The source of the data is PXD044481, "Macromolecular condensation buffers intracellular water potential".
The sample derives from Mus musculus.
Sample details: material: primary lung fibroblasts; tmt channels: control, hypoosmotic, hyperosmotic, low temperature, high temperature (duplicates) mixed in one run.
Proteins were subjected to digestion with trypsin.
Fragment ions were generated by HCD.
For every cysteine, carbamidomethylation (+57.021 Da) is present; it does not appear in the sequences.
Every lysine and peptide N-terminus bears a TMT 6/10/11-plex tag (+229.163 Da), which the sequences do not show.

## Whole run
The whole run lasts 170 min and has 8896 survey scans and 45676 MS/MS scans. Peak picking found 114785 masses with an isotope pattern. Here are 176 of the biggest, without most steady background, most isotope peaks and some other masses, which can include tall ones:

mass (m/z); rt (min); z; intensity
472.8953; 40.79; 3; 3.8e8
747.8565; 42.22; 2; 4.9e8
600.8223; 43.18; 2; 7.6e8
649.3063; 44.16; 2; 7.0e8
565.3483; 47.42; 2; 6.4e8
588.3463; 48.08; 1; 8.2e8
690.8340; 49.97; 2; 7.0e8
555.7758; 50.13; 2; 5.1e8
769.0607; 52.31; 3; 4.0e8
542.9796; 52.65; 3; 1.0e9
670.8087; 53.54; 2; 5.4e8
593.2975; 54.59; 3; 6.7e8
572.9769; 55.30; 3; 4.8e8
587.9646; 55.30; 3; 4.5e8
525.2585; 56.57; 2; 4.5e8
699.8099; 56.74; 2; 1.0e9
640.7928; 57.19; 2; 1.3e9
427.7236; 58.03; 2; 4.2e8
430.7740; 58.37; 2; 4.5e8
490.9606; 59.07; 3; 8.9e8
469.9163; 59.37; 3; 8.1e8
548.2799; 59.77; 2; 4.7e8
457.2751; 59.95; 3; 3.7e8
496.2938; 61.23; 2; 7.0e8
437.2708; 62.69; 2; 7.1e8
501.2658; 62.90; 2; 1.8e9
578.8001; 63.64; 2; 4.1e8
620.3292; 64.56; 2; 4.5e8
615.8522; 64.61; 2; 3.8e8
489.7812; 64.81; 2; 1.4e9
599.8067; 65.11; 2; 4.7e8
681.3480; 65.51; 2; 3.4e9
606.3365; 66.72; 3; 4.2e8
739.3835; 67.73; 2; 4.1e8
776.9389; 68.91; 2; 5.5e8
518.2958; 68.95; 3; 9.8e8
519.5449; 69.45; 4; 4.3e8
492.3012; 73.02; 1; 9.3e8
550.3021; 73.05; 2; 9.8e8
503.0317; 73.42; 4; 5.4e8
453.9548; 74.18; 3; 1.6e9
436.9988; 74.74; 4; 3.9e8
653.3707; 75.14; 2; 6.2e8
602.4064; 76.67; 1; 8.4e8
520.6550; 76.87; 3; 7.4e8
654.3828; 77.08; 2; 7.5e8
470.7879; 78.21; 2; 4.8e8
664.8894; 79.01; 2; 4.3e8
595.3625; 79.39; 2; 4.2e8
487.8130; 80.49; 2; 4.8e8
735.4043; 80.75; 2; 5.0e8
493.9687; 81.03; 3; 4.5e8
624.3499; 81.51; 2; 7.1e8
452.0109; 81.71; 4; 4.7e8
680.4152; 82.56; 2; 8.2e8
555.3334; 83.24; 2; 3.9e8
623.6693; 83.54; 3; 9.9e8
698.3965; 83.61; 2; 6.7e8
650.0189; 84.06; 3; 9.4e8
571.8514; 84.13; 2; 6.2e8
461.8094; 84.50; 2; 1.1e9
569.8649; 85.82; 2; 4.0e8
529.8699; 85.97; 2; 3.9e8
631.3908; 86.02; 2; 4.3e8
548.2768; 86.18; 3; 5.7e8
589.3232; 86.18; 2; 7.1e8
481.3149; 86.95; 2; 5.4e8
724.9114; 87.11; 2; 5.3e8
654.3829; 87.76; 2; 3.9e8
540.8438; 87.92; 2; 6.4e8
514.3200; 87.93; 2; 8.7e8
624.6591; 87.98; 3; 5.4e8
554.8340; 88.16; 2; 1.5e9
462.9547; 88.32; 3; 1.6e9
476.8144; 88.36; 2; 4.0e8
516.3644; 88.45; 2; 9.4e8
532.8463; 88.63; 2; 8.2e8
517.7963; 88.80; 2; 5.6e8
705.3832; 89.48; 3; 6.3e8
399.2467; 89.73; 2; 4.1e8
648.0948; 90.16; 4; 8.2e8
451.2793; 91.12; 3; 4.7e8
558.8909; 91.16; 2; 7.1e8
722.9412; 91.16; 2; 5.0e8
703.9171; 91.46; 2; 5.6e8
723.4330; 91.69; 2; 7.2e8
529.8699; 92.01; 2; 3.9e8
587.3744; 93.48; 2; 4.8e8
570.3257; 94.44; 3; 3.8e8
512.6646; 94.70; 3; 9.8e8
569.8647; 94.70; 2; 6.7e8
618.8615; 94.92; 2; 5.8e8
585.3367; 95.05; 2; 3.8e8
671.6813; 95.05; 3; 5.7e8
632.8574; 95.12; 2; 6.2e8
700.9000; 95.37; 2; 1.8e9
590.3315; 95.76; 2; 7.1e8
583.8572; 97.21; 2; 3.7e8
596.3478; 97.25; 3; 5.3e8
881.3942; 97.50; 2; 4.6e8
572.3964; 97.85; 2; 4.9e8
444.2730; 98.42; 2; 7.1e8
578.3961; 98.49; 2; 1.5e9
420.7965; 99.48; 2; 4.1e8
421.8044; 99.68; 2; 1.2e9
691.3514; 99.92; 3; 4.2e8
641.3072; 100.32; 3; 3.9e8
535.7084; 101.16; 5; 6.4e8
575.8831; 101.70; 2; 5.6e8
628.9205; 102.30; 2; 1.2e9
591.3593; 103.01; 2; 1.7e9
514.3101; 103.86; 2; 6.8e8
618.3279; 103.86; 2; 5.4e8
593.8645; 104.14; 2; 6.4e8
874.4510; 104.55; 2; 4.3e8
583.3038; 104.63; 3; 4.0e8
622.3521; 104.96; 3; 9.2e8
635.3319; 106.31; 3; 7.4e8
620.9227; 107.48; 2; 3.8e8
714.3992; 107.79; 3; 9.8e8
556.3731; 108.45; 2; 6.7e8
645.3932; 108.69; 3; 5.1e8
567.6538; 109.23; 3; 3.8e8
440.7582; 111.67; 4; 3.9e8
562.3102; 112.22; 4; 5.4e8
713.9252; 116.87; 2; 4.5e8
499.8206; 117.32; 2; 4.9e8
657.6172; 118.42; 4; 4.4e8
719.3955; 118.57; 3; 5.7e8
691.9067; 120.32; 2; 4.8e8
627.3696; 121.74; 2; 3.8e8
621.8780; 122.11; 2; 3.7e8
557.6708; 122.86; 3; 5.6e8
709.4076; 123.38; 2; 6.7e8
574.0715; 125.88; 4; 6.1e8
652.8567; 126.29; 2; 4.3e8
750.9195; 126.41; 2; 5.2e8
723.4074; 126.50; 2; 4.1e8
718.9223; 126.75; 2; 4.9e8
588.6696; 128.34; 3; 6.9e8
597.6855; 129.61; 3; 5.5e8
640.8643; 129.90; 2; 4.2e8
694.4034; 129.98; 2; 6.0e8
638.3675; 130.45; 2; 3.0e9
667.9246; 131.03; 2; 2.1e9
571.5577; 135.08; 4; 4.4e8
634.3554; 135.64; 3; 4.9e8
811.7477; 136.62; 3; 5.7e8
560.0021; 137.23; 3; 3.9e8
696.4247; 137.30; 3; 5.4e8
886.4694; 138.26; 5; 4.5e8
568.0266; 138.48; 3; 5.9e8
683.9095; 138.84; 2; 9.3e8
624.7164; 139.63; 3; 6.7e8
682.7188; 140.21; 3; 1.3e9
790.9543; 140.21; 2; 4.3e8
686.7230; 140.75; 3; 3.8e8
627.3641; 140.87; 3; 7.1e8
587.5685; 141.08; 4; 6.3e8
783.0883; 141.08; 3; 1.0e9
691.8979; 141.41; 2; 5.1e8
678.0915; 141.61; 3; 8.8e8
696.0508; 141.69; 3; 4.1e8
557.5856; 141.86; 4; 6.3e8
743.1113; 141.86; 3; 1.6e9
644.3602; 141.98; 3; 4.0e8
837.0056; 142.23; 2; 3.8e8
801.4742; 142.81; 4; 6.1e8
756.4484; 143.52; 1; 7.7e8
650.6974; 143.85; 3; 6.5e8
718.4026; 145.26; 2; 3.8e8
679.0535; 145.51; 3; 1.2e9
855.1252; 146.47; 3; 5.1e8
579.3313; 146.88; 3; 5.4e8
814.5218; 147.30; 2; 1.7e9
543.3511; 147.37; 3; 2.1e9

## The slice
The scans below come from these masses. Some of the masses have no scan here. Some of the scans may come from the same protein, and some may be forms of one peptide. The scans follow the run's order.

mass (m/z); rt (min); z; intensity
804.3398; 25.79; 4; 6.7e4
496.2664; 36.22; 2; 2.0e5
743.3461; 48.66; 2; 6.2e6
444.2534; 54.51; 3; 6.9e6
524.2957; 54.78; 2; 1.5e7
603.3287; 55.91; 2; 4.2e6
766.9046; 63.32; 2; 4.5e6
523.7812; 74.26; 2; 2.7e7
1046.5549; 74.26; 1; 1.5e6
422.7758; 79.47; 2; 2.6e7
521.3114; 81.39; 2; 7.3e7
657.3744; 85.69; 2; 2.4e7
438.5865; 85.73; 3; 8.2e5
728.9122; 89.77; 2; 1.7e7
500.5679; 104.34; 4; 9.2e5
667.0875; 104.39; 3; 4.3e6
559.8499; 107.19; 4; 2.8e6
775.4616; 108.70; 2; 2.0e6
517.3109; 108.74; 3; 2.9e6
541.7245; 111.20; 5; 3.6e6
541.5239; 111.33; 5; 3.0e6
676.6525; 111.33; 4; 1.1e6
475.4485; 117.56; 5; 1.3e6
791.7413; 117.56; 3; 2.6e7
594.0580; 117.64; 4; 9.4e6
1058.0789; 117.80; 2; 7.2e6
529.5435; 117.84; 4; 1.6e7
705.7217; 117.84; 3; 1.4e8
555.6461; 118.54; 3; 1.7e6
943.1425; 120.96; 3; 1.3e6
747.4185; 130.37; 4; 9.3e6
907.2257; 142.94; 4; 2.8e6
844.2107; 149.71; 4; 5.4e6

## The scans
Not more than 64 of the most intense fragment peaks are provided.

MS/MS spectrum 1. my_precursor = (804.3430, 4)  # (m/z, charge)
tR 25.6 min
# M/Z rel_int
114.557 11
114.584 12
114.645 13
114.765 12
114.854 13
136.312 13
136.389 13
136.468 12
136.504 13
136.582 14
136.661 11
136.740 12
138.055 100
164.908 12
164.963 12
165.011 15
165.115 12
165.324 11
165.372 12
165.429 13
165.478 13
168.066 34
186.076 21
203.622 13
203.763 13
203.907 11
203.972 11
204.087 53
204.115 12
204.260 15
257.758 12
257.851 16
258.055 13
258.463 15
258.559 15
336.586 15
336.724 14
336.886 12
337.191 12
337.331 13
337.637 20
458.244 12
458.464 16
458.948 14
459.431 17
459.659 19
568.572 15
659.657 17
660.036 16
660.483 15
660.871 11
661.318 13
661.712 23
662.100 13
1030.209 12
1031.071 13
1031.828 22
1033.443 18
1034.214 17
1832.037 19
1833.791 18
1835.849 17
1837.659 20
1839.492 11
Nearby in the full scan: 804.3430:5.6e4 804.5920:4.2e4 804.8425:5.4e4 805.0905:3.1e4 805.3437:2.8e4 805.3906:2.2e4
Proposed peptide: none found

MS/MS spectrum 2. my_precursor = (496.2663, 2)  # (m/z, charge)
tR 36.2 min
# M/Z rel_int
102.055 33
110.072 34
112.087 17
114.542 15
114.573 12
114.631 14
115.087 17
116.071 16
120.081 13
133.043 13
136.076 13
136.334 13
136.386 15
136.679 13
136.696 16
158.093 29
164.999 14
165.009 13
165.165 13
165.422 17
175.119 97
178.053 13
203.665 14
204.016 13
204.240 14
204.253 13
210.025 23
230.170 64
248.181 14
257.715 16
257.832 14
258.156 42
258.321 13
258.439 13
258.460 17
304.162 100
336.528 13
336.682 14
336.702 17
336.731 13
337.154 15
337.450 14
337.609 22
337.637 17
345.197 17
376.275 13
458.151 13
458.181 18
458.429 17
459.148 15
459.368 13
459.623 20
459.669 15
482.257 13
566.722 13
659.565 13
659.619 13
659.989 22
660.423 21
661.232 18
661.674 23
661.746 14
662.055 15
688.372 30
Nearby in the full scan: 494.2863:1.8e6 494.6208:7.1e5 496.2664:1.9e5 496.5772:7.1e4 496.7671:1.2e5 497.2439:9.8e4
Proposed peptide: no confident match

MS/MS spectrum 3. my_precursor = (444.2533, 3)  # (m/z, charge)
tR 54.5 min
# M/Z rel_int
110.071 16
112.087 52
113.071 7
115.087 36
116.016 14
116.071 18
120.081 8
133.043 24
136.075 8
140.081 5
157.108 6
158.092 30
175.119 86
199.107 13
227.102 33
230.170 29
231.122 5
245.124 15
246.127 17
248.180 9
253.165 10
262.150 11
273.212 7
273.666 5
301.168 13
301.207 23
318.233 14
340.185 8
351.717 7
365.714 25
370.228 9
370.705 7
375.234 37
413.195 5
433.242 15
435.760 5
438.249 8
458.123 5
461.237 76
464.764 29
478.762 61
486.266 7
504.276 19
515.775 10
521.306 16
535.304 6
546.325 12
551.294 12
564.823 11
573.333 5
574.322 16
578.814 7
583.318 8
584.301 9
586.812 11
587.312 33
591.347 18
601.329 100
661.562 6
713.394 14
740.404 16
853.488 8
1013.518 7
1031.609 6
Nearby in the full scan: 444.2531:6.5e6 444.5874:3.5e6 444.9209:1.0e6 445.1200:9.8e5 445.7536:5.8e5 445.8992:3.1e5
Proposed peptide: ACIRPEISR
Confidence in the match: almost certain
What each peak is: 175.119 = y1, 262.150 = y2, 375.234 = y3, 504.276 = y4, 601.329 = y5, 301.168 = y5²⁺, 435.760 = y7²⁺, 515.775 = y8²⁺, 301.207 = b1, 461.237 = b2, 574.322 = b3, 365.714 = b4²⁺, 478.762 = b6²⁺, 535.304 = b7²⁺, 578.814 = b8²⁺, 157.108 = y1-H2O, 158.092 = y1-NH3, 245.124 = y2-NH3, 486.266 = y4-H2O, 583.318 = y5-H2O, 584.301 = y5-NH3, 740.404 = y6-NH3, 370.705 = y6-NH3²⁺, 853.488 = y7-NH3, 1013.518 = y8-NH3, 713.394 = b4-NH3, 273.212 = a1, 433.242 = a2, 546.325 = a3, 438.249 = precursor-H2O³⁺, 199.107 = internal PE-CO, 227.102 = internal PE, 340.185 = internal PEI, 112.087 = imm. R-NH3, 133.043 = imm. C(cam), 230.170 = cleaved tag

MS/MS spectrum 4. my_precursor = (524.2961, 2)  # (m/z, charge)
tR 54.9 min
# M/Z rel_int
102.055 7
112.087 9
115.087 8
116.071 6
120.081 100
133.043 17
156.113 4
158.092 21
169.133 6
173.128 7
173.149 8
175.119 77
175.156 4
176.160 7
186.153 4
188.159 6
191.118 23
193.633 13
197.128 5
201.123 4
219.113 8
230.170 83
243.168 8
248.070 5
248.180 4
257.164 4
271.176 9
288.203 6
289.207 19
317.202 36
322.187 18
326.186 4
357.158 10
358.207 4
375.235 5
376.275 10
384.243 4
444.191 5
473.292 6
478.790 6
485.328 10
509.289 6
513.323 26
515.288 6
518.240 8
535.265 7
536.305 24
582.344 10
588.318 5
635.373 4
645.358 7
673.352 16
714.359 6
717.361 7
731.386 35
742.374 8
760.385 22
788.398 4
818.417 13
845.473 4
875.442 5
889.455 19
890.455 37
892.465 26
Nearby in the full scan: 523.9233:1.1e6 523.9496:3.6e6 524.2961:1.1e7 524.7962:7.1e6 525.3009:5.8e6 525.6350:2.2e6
Proposed peptide: SPVCSLR
Confidence in the match: almost certain
What each peak is: 175.119 = y1, 288.203 = y2, 375.235 = y3, 535.265 = y4, 731.386 = y6, 317.202 = b1, 513.323 = b3, 673.352 = b4, 760.385 = b5, 158.092 = y1-NH3, 271.176 = y2-NH3, 358.207 = y3-NH3, 518.240 = y4-NH3, 714.359 = y6-NH3, 742.374 = b5-H2O, 289.207 = a1, 485.328 = a3, 645.358 = a4, 515.288 = precursor-H2O²⁺, 357.158 = internal PVC, 444.191 = internal PVCS, 112.087 = imm. R-NH3, 133.043 = imm. C(cam), 230.170 = cleaved tag

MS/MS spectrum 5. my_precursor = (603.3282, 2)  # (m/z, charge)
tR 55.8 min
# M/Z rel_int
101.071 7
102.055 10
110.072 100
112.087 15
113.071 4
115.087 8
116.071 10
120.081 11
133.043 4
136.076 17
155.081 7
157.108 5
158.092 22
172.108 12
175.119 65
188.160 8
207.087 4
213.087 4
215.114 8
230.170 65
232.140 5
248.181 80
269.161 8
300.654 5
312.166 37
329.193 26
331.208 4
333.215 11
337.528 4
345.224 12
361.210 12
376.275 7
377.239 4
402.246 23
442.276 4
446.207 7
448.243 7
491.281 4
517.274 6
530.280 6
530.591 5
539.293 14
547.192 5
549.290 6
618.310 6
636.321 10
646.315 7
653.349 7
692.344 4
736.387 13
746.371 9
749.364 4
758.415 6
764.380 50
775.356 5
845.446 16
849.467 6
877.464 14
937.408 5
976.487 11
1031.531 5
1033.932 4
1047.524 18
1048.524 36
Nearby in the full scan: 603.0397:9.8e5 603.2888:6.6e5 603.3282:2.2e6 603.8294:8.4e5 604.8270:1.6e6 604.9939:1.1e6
Proposed peptide: MSTSQIPGR
Confidence in the match: almost certain
What each peak is: 175.119 = y1, 232.140 = y2, 329.193 = y3, 442.276 = y4, 758.415 = y7, 845.446 = y8, 361.210 = b1, 448.243 = b2, 549.290 = b3, 636.321 = b4, 764.380 = b5, 877.464 = b6, 1031.531 = b8, 157.108 = y1-H2O, 158.092 = y1-NH3, 215.114 = y2-NH3, 312.166 = y3-NH3, 618.310 = b4-H2O, 746.371 = b5-H2O, 333.215 = a1, 736.387 = a5, 849.467 = a6, 101.071 = imm. Q, 112.087 = imm. R-NH3, 230.170 = cleaved tag

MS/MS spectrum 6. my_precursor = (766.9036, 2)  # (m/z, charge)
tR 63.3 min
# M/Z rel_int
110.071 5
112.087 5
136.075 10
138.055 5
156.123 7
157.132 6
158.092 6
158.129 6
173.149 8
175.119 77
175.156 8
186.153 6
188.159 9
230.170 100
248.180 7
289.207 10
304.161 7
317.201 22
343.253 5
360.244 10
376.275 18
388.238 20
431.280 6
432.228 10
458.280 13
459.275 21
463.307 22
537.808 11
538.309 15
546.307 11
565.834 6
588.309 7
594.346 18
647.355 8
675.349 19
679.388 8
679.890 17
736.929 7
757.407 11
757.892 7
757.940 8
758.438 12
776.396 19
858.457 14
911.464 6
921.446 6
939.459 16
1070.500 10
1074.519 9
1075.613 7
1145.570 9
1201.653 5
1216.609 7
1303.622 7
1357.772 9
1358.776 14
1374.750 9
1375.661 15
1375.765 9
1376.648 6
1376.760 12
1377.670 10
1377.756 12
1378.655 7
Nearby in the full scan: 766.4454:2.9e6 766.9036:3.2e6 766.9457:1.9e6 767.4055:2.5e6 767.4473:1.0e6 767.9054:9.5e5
Proposed peptide: SAASETYMSK
Confidence in the match: almost certain
What each peak is: 376.275 = y1, 463.307 = y2, 594.346 = y3, 757.407 = y4, 858.457 = y5, 1145.570 = y8, 1216.609 = y9, 317.201 = b1, 388.238 = b2, 459.275 = b3, 546.307 = b4, 675.349 = b5, 776.396 = b6, 939.459 = b7, 1070.500 = b8, 921.446 = b7-H2O, 289.207 = a1, 360.244 = a2, 431.280 = a3, 647.355 = a5, 911.464 = a7, 757.892 = precursor-H2O²⁺, 136.075 = imm. Y, 230.170 = cleaved tag

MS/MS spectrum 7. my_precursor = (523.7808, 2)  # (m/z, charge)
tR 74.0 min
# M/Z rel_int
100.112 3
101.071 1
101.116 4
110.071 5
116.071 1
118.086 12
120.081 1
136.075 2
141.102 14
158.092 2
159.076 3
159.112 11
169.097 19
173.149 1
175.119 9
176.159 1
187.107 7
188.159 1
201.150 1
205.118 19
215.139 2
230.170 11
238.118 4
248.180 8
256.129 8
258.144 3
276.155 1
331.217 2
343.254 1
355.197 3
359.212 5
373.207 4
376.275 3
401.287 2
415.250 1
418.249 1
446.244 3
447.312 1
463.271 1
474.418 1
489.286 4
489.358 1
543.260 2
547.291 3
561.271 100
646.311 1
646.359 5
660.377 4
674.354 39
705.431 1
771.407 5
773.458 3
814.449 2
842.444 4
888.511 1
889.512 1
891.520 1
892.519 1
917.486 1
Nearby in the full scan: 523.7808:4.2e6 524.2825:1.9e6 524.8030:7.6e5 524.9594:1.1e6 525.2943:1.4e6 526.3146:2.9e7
Proposed peptide: ESDIPASV
Confidence in the match: almost certain
What each peak is: 118.086 = y1, 205.118 = y2, 276.155 = y3, 373.207 = y4, 359.212 = b1, 446.244 = b2, 561.271 = b3, 674.354 = b4, 771.407 = b5, 842.444 = b6, 187.107 = y2-H2O, 258.144 = y3-H2O, 355.197 = y4-H2O, 543.260 = b3-H2O, 331.217 = a1, 418.249 = a2, 646.359 = a4, 814.449 = a6, 141.102 = internal PA-CO, 159.076 = internal AS, 169.097 = internal PA, 238.118 = internal PAS-H2O, 256.129 = internal PAS, 230.170 = cleaved tag

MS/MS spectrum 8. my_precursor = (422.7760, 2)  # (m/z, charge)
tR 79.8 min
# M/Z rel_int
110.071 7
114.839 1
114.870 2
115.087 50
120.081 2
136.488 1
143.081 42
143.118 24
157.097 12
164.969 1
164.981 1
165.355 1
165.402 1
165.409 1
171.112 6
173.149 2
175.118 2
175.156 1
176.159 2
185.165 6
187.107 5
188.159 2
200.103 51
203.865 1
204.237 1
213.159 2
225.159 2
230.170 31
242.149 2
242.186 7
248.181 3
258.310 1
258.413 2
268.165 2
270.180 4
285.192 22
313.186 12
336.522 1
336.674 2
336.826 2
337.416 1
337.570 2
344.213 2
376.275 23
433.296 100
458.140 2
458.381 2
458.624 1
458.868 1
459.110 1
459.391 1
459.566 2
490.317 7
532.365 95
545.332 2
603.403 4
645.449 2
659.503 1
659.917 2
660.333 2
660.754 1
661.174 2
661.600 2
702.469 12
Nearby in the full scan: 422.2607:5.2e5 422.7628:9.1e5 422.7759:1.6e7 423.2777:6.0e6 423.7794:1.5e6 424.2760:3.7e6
Proposed peptide: no peptide assigned

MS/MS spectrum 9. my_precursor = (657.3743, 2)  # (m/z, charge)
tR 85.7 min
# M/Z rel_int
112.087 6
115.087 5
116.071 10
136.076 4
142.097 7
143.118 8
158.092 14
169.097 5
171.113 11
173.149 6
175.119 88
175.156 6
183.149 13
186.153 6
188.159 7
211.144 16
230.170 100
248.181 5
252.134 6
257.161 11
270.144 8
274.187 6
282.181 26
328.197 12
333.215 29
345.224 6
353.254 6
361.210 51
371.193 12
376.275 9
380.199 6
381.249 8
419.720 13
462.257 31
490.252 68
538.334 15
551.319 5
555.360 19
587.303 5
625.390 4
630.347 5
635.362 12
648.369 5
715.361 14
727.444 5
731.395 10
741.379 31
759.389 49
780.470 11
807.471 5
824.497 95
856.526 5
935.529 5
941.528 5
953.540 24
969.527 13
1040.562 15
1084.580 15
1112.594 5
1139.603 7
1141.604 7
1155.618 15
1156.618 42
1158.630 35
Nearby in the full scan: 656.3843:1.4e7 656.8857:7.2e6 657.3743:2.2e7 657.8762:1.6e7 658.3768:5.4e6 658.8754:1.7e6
Proposed peptide: MEPATPLAVR
Confidence in the match: almost certain
What each peak is: 175.119 = y1, 274.187 = y2, 345.224 = y3, 555.360 = y5, 727.444 = y7, 824.497 = y8, 953.540 = y9, 361.210 = b1, 490.252 = b2, 587.303 = b3, 759.389 = b5, 969.527 = b7, 1040.562 = b8, 158.092 = y1-NH3, 257.161 = y2-NH3, 328.197 = y3-NH3, 538.334 = y5-NH3, 807.471 = y8-NH3, 935.529 = y9-H2O, 741.379 = b5-H2O, 333.215 = a1, 462.257 = a2, 731.395 = a5, 941.528 = a7, 648.369 = precursor-H2O²⁺, 143.118 = internal AV-CO, 169.097 = internal PA, 171.113 = internal AV, 183.149 = internal PL-CO, 211.144 = internal PL, 252.134 = internal PAT-H2O, 270.144 = internal PAT, 282.181 = internal PLA, 381.249 = internal PLAV, 551.319 = internal PATPLA, 112.087 = imm. R-NH3, 230.170 = cleaved tag

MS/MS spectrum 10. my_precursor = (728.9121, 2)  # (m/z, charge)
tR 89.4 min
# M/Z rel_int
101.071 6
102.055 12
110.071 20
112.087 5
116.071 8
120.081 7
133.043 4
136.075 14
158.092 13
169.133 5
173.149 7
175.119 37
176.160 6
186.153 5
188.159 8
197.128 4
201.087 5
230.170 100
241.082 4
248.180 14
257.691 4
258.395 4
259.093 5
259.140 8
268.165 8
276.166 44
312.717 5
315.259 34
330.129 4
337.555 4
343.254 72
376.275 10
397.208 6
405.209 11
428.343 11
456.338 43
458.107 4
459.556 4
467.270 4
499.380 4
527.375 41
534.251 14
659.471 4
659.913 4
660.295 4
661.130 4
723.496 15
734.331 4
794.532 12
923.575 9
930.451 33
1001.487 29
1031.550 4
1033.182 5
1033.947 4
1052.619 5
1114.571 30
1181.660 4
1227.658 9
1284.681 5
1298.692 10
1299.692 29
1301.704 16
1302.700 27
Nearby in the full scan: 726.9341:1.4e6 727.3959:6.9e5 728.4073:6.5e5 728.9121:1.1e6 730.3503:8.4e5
Proposed peptide: no confident match

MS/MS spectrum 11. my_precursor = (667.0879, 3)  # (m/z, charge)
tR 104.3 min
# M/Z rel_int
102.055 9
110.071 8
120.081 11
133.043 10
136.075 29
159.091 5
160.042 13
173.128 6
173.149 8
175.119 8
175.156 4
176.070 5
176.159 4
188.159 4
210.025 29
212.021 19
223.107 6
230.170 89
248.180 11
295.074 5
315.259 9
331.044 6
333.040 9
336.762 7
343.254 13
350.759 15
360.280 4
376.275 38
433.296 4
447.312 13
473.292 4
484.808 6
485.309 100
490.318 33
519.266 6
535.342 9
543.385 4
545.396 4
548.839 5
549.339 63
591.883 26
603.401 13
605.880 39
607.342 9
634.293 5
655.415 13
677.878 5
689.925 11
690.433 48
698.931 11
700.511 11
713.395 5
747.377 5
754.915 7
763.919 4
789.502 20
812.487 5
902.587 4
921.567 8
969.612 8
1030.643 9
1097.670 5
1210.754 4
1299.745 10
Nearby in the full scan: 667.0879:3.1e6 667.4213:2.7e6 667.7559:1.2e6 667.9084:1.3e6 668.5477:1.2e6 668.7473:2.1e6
Proposed peptide: LKPGDQLVSINK
Confidence in the match: almost certain
What each peak is: 376.275 = y1, 490.318 = y2, 603.401 = y3, 690.433 = y4, 789.502 = y5, 902.587 = y6, 1030.643 = y7, 1299.745 = y10, 343.254 = b1, 700.511 = b2, 350.759 = b2²⁺, 969.612 = b5, 485.309 = b5²⁺, 1097.670 = b6, 549.339 = b6²⁺, 1210.754 = b7, 605.880 = b7²⁺, 655.415 = b8²⁺, 698.931 = b9²⁺, 812.487 = b11²⁺, 473.292 = y2-NH3, 689.925 = b9-H2O²⁺, 315.259 = a1, 230.170 = cleaved tag

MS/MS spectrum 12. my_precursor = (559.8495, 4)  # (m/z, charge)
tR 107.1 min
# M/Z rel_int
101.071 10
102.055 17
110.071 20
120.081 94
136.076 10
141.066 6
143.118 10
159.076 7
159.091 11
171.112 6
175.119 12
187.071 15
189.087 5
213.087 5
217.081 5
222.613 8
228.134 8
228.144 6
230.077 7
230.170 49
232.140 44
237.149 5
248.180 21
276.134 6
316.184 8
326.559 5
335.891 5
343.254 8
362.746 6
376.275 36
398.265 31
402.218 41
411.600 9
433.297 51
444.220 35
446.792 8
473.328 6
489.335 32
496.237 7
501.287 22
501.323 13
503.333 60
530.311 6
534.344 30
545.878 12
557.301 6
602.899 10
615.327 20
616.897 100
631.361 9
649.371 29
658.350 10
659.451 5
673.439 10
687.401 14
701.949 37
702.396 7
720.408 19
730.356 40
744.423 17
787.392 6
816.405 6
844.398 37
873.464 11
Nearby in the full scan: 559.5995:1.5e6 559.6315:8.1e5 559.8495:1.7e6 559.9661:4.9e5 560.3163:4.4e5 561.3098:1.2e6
Proposed peptide: HKAPIINIGIADTGK with an M+1 precursor
Confidence in the match: almost certain
What each peak is: 376.275 = y1, 433.297 = y2, 534.344 = y3, 649.371 = y4, 720.408 = y5, 362.746 = b2²⁺, 398.265 = b3²⁺, 446.792 = b4²⁺, 503.333 = b5²⁺, 335.891 = b5³⁺, 616.897 = b7²⁺, 411.600 = b7³⁺, 673.439 = b8²⁺, 701.949 = b9²⁺, 631.361 = y4-H2O, 316.184 = y4-H2O²⁺, 702.396 = y5-H2O, 110.071 = imm. H, 230.170 = cleaved tag

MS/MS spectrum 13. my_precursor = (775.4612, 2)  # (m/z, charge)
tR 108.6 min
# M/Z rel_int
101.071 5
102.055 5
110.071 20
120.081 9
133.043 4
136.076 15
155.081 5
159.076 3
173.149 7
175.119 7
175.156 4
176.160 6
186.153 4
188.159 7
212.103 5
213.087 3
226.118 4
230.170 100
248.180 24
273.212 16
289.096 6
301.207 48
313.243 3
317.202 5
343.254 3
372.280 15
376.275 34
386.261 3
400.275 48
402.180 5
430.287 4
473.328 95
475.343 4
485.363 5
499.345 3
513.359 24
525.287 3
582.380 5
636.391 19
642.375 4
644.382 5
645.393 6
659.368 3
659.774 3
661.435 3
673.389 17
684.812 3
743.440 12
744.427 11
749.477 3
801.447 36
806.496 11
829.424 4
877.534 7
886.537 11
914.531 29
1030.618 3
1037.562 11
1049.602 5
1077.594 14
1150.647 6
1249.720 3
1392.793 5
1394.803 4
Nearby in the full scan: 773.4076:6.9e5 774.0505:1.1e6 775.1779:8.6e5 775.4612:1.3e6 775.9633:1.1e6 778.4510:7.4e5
Proposed peptide: AVICAGLYPK
Confidence in the match: almost certain
What each peak is: 376.275 = y1, 473.328 = y2, 636.391 = y3, 749.477 = y4, 806.496 = y5, 877.534 = y6, 1037.562 = y7, 1150.647 = y8, 1249.720 = y9, 301.207 = b1, 400.275 = b2, 513.359 = b3, 673.389 = b4, 744.427 = b5, 801.447 = b6, 914.531 = b7, 1077.594 = b8, 273.212 = a1, 372.280 = a2, 485.363 = a3, 645.393 = a4, 886.537 = a7, 1049.602 = a8, 289.096 = internal CAG, 402.180 = internal ICAG, 133.043 = imm. C(cam), 136.076 = imm. Y, 230.170 = cleaved tag

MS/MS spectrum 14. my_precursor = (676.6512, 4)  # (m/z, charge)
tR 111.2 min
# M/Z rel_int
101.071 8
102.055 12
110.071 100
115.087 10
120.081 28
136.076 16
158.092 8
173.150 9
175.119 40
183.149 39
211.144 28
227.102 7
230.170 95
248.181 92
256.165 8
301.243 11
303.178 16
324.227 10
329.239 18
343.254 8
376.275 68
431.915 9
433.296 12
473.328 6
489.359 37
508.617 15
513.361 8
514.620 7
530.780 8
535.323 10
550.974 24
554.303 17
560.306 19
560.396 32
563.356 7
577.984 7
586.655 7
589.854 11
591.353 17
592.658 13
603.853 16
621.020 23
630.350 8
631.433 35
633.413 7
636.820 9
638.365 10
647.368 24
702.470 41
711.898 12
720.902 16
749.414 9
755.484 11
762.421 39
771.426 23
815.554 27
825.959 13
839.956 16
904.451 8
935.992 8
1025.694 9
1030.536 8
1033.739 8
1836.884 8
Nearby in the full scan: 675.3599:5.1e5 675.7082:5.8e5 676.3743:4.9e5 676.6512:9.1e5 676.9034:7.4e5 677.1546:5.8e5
Proposed peptide: EKPQQHSFTHPLLAAALK
Confidence in the match: almost certain
What each peak is: 376.275 = y1, 489.359 = y2, 560.396 = y3, 631.433 = y4, 702.470 = y5, 815.554 = y6, 1025.694 = y8, 535.323 = b5²⁺, 603.853 = b6²⁺, 647.368 = b7²⁺, 431.915 = b7³⁺, 720.902 = b8²⁺, 771.426 = b9²⁺, 514.620 = b9³⁺, 839.956 = b10²⁺, 560.306 = b10³⁺, 592.658 = b11³⁺, 630.350 = b12³⁺, 638.365 = b7-H2O²⁺, 711.898 = b8-H2O²⁺, 762.421 = b9-H2O²⁺, 183.149 = internal PL-CO, 211.144 = internal PL, 256.165 = internal LAA, 324.227 = internal PLL, 101.071 = imm. Q, 102.055 = imm. E, 110.071 = imm. H, 120.081 = imm. F, 230.170 = cleaved tag

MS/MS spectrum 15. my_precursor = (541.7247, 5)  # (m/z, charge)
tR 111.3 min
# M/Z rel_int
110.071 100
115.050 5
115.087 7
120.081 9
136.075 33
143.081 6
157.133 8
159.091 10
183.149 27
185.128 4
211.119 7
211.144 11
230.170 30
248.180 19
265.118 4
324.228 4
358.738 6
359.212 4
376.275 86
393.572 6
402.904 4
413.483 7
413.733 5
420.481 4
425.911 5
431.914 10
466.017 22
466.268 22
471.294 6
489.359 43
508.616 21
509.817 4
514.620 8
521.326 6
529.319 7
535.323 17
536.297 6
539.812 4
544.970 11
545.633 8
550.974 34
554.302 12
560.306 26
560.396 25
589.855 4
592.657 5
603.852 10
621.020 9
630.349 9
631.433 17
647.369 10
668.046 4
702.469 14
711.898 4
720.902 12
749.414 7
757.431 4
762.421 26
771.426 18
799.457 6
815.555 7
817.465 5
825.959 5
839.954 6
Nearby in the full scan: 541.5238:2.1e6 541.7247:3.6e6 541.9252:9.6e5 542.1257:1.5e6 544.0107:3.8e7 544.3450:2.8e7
Proposed peptide: EKPQQHSFTHPLLAAALK with an M+1 precursor
Confidence in the match: almost certain
What each peak is: 376.275 = y1, 489.359 = y2, 560.396 = y3, 631.433 = y4, 702.469 = y5, 815.555 = y6, 359.212 = b1, 358.738 = b2²⁺, 471.294 = b4²⁺, 535.323 = b5²⁺, 603.852 = b6²⁺, 402.904 = b6³⁺, 647.369 = b7²⁺, 431.914 = b7³⁺, 720.902 = b8²⁺, 771.426 = b9²⁺, 514.620 = b9³⁺, 839.954 = b10²⁺, 560.306 = b10³⁺, 592.657 = b11³⁺, 630.349 = b12³⁺, 668.046 = b13³⁺, 711.898 = b8-H2O²⁺, 762.421 = b9-H2O²⁺, 115.087 = internal AA-CO, 143.081 = internal AA, 157.133 = internal LA-CO, 183.149 = internal PL-CO, 185.128 = internal LA, 211.144 = internal PL, 324.228 = internal PLL, 110.071 = imm. H, 120.081 = imm. F, 230.170 = cleaved tag

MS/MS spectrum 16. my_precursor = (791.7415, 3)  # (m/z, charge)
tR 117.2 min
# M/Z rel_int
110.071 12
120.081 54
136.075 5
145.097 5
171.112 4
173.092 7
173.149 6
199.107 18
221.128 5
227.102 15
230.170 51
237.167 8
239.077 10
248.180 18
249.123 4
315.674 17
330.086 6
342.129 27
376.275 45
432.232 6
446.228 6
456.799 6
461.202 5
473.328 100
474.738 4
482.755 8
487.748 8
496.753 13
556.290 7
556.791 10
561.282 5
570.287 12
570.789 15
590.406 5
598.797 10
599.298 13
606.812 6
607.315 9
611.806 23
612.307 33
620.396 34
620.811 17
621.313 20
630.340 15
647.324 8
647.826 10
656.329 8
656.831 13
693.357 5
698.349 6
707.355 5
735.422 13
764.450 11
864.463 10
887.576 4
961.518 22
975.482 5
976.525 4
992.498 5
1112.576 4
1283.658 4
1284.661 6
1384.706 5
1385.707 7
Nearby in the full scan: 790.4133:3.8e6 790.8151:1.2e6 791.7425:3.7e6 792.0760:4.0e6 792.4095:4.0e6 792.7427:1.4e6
Proposed peptide: REDGGFTFTATPEDFPK
Confidence in the match: almost certain
What each peak is: 376.275 = y1, 473.328 = y2, 237.167 = y2²⁺, 620.396 = y3, 735.422 = y4, 864.463 = y5, 961.518 = y6, 630.340 = b3, 315.674 = b3²⁺, 446.228 = b6²⁺, 992.498 = b7, 496.753 = b7²⁺, 570.287 = b8²⁺, 620.811 = b9²⁺, 656.329 = b10²⁺, 487.748 = b7-H2O²⁺, 561.282 = b8-H2O²⁺, 611.806 = b9-H2O²⁺, 647.324 = b10-H2O²⁺, 145.097 = internal TA-CO, 171.112 = internal TP-CO, 173.092 = internal TA, 199.107 = internal TP, 221.128 = internal FT-CO, 227.102 = internal PE, 249.123 = internal FT, 342.129 = internal PED, 120.081 = imm. F, 230.170 = cleaved tag, 570.789 = b8²⁺+i, 612.307 = b9-H2O²⁺+i, 621.313 = b9²⁺+i, 647.826 = b10-H2O²⁺+i

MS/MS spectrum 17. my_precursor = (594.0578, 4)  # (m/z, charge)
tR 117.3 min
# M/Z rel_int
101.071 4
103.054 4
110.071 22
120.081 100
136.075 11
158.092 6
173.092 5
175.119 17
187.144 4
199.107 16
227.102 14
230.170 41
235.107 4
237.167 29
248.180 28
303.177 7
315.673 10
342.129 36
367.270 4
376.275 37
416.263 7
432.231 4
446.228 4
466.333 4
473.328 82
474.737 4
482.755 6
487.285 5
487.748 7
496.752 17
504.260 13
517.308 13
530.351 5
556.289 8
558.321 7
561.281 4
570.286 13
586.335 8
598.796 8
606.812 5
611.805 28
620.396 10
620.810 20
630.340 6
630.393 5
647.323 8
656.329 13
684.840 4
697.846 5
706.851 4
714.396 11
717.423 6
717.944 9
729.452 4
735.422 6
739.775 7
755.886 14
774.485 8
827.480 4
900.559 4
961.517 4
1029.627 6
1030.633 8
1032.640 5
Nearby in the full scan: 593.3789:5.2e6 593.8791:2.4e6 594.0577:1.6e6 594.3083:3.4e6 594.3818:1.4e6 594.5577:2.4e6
Same neutral mass as scan 16, at another charge and at about the same time. Shared peaks include that scan's b9²⁺, b10²⁺, y1, y2, y2²⁺, y3, y4 and y6.
Proposed peptide: REDGGFTFTATPEDFPK
Confidence in the match: almost certain
What each peak is: 376.275 = y1, 473.328 = y2, 237.167 = y2²⁺, 620.396 = y3, 735.422 = y4, 961.517 = y6, 630.340 = b3, 315.673 = b3²⁺, 446.228 = b6²⁺, 496.752 = b7²⁺, 570.286 = b8²⁺, 620.810 = b9²⁺, 656.329 = b10²⁺, 706.851 = b11²⁺, 487.748 = b7-H2O²⁺, 561.281 = b8-H2O²⁺, 611.805 = b9-H2O²⁺, 647.323 = b10-H2O²⁺, 697.846 = b11-H2O²⁺, 173.092 = internal TA, 199.107 = internal TP, 227.102 = internal PE, 342.129 = internal PED, 120.081 = imm. F, 230.170 = cleaved tag

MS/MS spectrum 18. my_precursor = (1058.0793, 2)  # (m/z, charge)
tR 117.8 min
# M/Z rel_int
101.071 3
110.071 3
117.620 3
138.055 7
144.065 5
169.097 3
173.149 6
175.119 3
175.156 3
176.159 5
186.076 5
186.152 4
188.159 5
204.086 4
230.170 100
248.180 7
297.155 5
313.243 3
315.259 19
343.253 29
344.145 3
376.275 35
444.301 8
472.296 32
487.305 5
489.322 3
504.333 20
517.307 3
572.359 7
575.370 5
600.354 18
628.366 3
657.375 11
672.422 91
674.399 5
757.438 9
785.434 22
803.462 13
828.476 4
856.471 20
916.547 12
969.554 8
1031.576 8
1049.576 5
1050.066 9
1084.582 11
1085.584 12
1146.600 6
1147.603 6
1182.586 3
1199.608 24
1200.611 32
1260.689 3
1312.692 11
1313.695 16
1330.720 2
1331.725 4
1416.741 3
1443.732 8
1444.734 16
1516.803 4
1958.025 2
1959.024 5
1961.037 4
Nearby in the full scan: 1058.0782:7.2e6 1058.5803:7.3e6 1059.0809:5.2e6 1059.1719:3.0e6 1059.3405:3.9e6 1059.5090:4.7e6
Proposed peptide: LEQGQAIDDLMPAQK
Confidence in the match: almost certain
What each peak is: 376.275 = y1, 504.333 = y2, 575.370 = y3, 672.422 = y4, 803.462 = y5, 916.547 = y6, 1031.576 = y7, 1146.600 = y8, 1330.720 = y10, 343.253 = b1, 472.296 = b2, 600.354 = b3, 657.375 = b4, 785.434 = b5, 856.471 = b6, 969.554 = b7, 1084.582 = b8, 1199.608 = b9, 1312.692 = b10, 1443.732 = b11, 487.305 = y2-NH3, 1313.695 = y10-NH3, 1182.586 = b9-NH3, 315.259 = a1, 444.301 = a2, 572.359 = a3, 757.438 = a5, 828.476 = a6, 169.097 = internal PA, 297.155 = internal PAQ, 344.145 = internal IDD, 101.071 = imm. Q, 230.170 = cleaved tag, 1085.584 = b8+i, 1147.603 = y8+i, 1200.611 = b9+i, 1331.725 = y10+i

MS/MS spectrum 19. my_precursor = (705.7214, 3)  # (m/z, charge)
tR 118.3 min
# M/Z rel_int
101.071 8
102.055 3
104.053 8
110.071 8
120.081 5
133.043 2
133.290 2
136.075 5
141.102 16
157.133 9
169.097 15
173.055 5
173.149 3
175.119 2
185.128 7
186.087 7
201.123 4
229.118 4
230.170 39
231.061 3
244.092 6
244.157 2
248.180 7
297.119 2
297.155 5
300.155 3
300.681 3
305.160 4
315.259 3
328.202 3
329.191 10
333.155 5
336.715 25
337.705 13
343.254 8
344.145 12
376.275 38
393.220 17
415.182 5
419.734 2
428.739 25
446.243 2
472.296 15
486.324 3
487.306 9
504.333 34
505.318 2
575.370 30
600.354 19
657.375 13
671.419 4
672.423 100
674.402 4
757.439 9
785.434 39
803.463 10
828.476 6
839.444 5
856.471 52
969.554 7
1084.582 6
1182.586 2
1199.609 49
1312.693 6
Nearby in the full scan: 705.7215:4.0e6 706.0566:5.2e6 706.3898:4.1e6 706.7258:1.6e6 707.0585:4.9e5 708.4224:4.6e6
The same neutral mass as scan 18, at another charge and at about the same time. Recurring here: scan 18's b8, b9, b10, y1, y2, y3, y4 and y5.
Proposed peptide: LEQGQAIDDLMPAQK
Confidence in the match: almost certain
What each peak is: 376.275 = y1, 504.333 = y2, 575.370 = y3, 672.423 = y4, 336.715 = y4²⁺, 803.463 = y5, 343.254 = b1, 472.296 = b2, 600.354 = b3, 657.375 = b4, 785.434 = b5, 856.471 = b6, 969.554 = b7, 1084.582 = b8, 1199.609 = b9, 1312.693 = b10, 486.324 = y2-H2O, 487.306 = y2-NH3, 244.157 = y2-NH3²⁺, 328.202 = y4-NH3²⁺, 839.444 = b6-NH3, 1182.586 = b9-NH3, 315.259 = a1, 757.439 = a5, 828.476 = a6, 141.102 = internal PA-CO, 157.133 = internal AI-CO, 169.097 = internal PA, 185.128 = internal AI, 186.087 = internal QG, 201.123 = internal ID-CO, 229.118 = internal ID, 231.061 = internal DD, 297.155 = internal PAQ, 300.155 = internal AID, 344.145 = internal IDD, 415.182 = internal AIDD, 101.071 = imm. Q, 102.055 = imm. E, 104.053 = imm. M, 230.170 = cleaved tag

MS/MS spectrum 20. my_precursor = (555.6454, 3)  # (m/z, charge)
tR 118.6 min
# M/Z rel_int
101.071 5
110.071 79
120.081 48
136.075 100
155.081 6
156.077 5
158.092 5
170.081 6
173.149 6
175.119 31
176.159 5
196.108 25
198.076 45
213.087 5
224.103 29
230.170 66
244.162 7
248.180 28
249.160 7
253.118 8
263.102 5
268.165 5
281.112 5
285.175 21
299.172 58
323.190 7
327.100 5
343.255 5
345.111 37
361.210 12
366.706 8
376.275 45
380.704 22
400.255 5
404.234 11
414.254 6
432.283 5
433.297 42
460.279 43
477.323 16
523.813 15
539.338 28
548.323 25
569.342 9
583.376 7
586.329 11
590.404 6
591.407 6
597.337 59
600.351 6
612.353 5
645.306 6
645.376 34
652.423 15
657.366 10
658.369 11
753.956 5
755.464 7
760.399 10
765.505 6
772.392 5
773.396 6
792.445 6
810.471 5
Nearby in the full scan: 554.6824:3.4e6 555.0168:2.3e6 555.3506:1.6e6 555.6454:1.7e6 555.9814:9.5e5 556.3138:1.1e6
Proposed peptide: MVHYLFPDGK
Confidence in the match: almost certain
What each peak is: 376.275 = y1, 433.297 = y2, 548.323 = y3, 645.376 = y4, 323.190 = y4²⁺, 792.445 = y5, 361.210 = b1, 460.279 = b2, 597.337 = b3, 299.172 = b3²⁺, 760.399 = b4, 380.704 = b4²⁺, 432.283 = a2, 569.342 = a3, 213.087 = internal PD, 110.071 = imm. H, 120.081 = imm. F, 136.075 = imm. Y, 230.170 = cleaved tag

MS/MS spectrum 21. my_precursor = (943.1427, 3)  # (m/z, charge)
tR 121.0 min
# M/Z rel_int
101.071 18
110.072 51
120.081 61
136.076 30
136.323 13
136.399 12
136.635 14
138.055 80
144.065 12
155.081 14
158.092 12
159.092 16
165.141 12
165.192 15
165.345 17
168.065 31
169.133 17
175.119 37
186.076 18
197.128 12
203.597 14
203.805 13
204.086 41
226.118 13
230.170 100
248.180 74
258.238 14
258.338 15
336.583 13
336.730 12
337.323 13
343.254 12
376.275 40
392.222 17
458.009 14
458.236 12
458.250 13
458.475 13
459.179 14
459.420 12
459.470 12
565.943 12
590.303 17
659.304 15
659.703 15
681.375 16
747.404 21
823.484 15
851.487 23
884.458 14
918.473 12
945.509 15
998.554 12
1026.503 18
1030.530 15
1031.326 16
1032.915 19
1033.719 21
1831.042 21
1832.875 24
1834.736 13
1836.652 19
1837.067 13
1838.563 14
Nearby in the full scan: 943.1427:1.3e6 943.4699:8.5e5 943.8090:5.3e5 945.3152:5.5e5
Proposed peptide: unknown

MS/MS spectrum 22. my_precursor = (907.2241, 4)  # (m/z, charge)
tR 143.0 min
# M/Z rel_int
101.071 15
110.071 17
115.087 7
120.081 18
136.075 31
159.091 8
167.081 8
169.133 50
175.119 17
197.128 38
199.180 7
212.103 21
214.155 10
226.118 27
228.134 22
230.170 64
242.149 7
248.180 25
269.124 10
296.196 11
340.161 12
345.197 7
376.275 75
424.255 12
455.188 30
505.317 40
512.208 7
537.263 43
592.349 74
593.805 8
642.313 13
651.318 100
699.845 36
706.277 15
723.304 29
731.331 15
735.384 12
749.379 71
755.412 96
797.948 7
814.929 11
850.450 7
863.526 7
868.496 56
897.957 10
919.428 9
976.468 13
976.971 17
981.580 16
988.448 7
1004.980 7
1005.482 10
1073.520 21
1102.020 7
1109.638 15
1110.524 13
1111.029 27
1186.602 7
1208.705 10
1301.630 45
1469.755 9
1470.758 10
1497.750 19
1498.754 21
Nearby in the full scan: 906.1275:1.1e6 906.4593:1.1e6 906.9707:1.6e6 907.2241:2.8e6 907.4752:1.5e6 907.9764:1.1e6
Proposed peptide: DRAEWADIDPVPQNDGPNPVVQIIYSEK with an M+2 precursor
Confidence in the match: highly likely
What each peak is: 376.275 = y1, 505.317 = y2, 592.349 = y3, 755.412 = y4, 868.496 = y5, 981.580 = y6, 1109.638 = y7, 1208.705 = y8, 345.197 = b1, 1073.520 = b7, 537.263 = b7²⁺, 1186.602 = b8, 593.805 = b8²⁺, 1301.630 = b9, 651.318 = b9²⁺, 699.845 = b10²⁺, 1497.750 = b11, 749.379 = b11²⁺, 976.468 = b15²⁺, 1004.980 = b16²⁺, 1110.524 = b18²⁺, 242.149 = b2-H2O²⁺, 642.313 = b9-H2O²⁺, 1102.020 = b18-NH3²⁺, 1469.755 = a11, 169.133 = internal PV-CO, 197.128 = internal PV, 212.103 = internal PN, 226.118 = internal PQ, 228.134 = internal VQ, 269.124 = internal GPN, 296.196 = internal PVV, 340.161 = internal PQN, 424.255 = internal PVVQ, 455.188 = internal PQND, 512.208 = internal PQNDG, 101.071 = imm. Q, 136.075 = imm. Y, 159.091 = imm. W, 230.170 = cleaved tag, 976.971 = b15²⁺+i, 1005.482 = b16²⁺+i, 1111.029 = b18²⁺+i, 1470.758 = a11+i, 1498.754 = b11+i

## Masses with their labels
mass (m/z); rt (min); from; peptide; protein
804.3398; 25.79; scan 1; no label; -
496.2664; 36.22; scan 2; no label; -
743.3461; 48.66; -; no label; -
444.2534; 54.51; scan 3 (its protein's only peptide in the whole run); ACIRPEISR; Mgat1 (rests on one peptide)
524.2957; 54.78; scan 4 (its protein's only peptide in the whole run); SPVCSLR; Exosc5 (rests on one peptide)
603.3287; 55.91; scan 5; MSTSQIPGR; Csnk1d
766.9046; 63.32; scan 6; SAASETYMSK; Srgap3
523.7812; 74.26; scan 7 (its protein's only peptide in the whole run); ESDIPASV; Fnta (rests on one peptide)
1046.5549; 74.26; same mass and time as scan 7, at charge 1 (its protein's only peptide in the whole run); ESDIPASV; Fnta (rests on one peptide)
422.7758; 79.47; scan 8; no label; -
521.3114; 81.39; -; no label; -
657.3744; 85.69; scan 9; MEPATPLAVR; Rab3gap2
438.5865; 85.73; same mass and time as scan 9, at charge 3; MEPATPLAVR; Rab3gap2
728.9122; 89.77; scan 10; no label; -
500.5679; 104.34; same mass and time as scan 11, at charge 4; LKPGDQLVSINK; Stxbp4
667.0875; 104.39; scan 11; LKPGDQLVSINK; Stxbp4
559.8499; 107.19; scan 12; HKAPIINIGIADTGK with an M+1 precursor; Tbl2
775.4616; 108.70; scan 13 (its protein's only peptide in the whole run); AVICAGLYPK; Dhx36 (rests on one peptide)
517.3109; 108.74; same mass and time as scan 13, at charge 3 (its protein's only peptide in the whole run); AVICAGLYPK; Dhx36 (rests on one peptide)
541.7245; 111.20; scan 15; EKPQQHSFTHPLLAAALK with an M+1 precursor; Tbl2
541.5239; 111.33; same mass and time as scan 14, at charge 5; EKPQQHSFTHPLLAAALK; Tbl2
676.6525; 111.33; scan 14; EKPQQHSFTHPLLAAALK; Tbl2
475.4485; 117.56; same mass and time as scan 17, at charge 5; REDGGFTFTATPEDFPK; Tbl2
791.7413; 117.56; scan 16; REDGGFTFTATPEDFPK; Tbl2
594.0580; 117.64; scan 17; REDGGFTFTATPEDFPK; Tbl2
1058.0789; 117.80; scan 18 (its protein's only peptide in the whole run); LEQGQAIDDLMPAQK; Ckb (rests on one peptide)
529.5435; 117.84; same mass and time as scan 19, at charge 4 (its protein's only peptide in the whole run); LEQGQAIDDLMPAQK; Ckb (rests on one peptide)
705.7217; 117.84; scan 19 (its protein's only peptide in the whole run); LEQGQAIDDLMPAQK; Ckb (rests on one peptide)
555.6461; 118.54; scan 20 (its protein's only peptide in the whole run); MVHYLFPDGK; Dpcd (rests on one peptide)
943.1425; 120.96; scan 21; no label; -
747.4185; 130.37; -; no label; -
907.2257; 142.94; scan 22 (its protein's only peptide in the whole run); DRAEWADIDPVPQNDGPNPVVQIIYSEK with an M+2 precursor; Fnta (rests on one peptide)
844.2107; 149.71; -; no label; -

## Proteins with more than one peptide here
- Scans 7 and 22: 2 peptides of Protein farnesyltransferase/geranylgeranyltransferase type-1 subunit alpha (Fnta, Q61239). These scans cover residues 68-95 and 370-377 of its 377 residues.
- Scans 12, 14, 15, 16 and 17: 3 peptides of Transducin beta-like protein 2 (Tbl2, Q9R099). These scans cover residues 66-83, 165-181 and 183-197 of its 442 residues.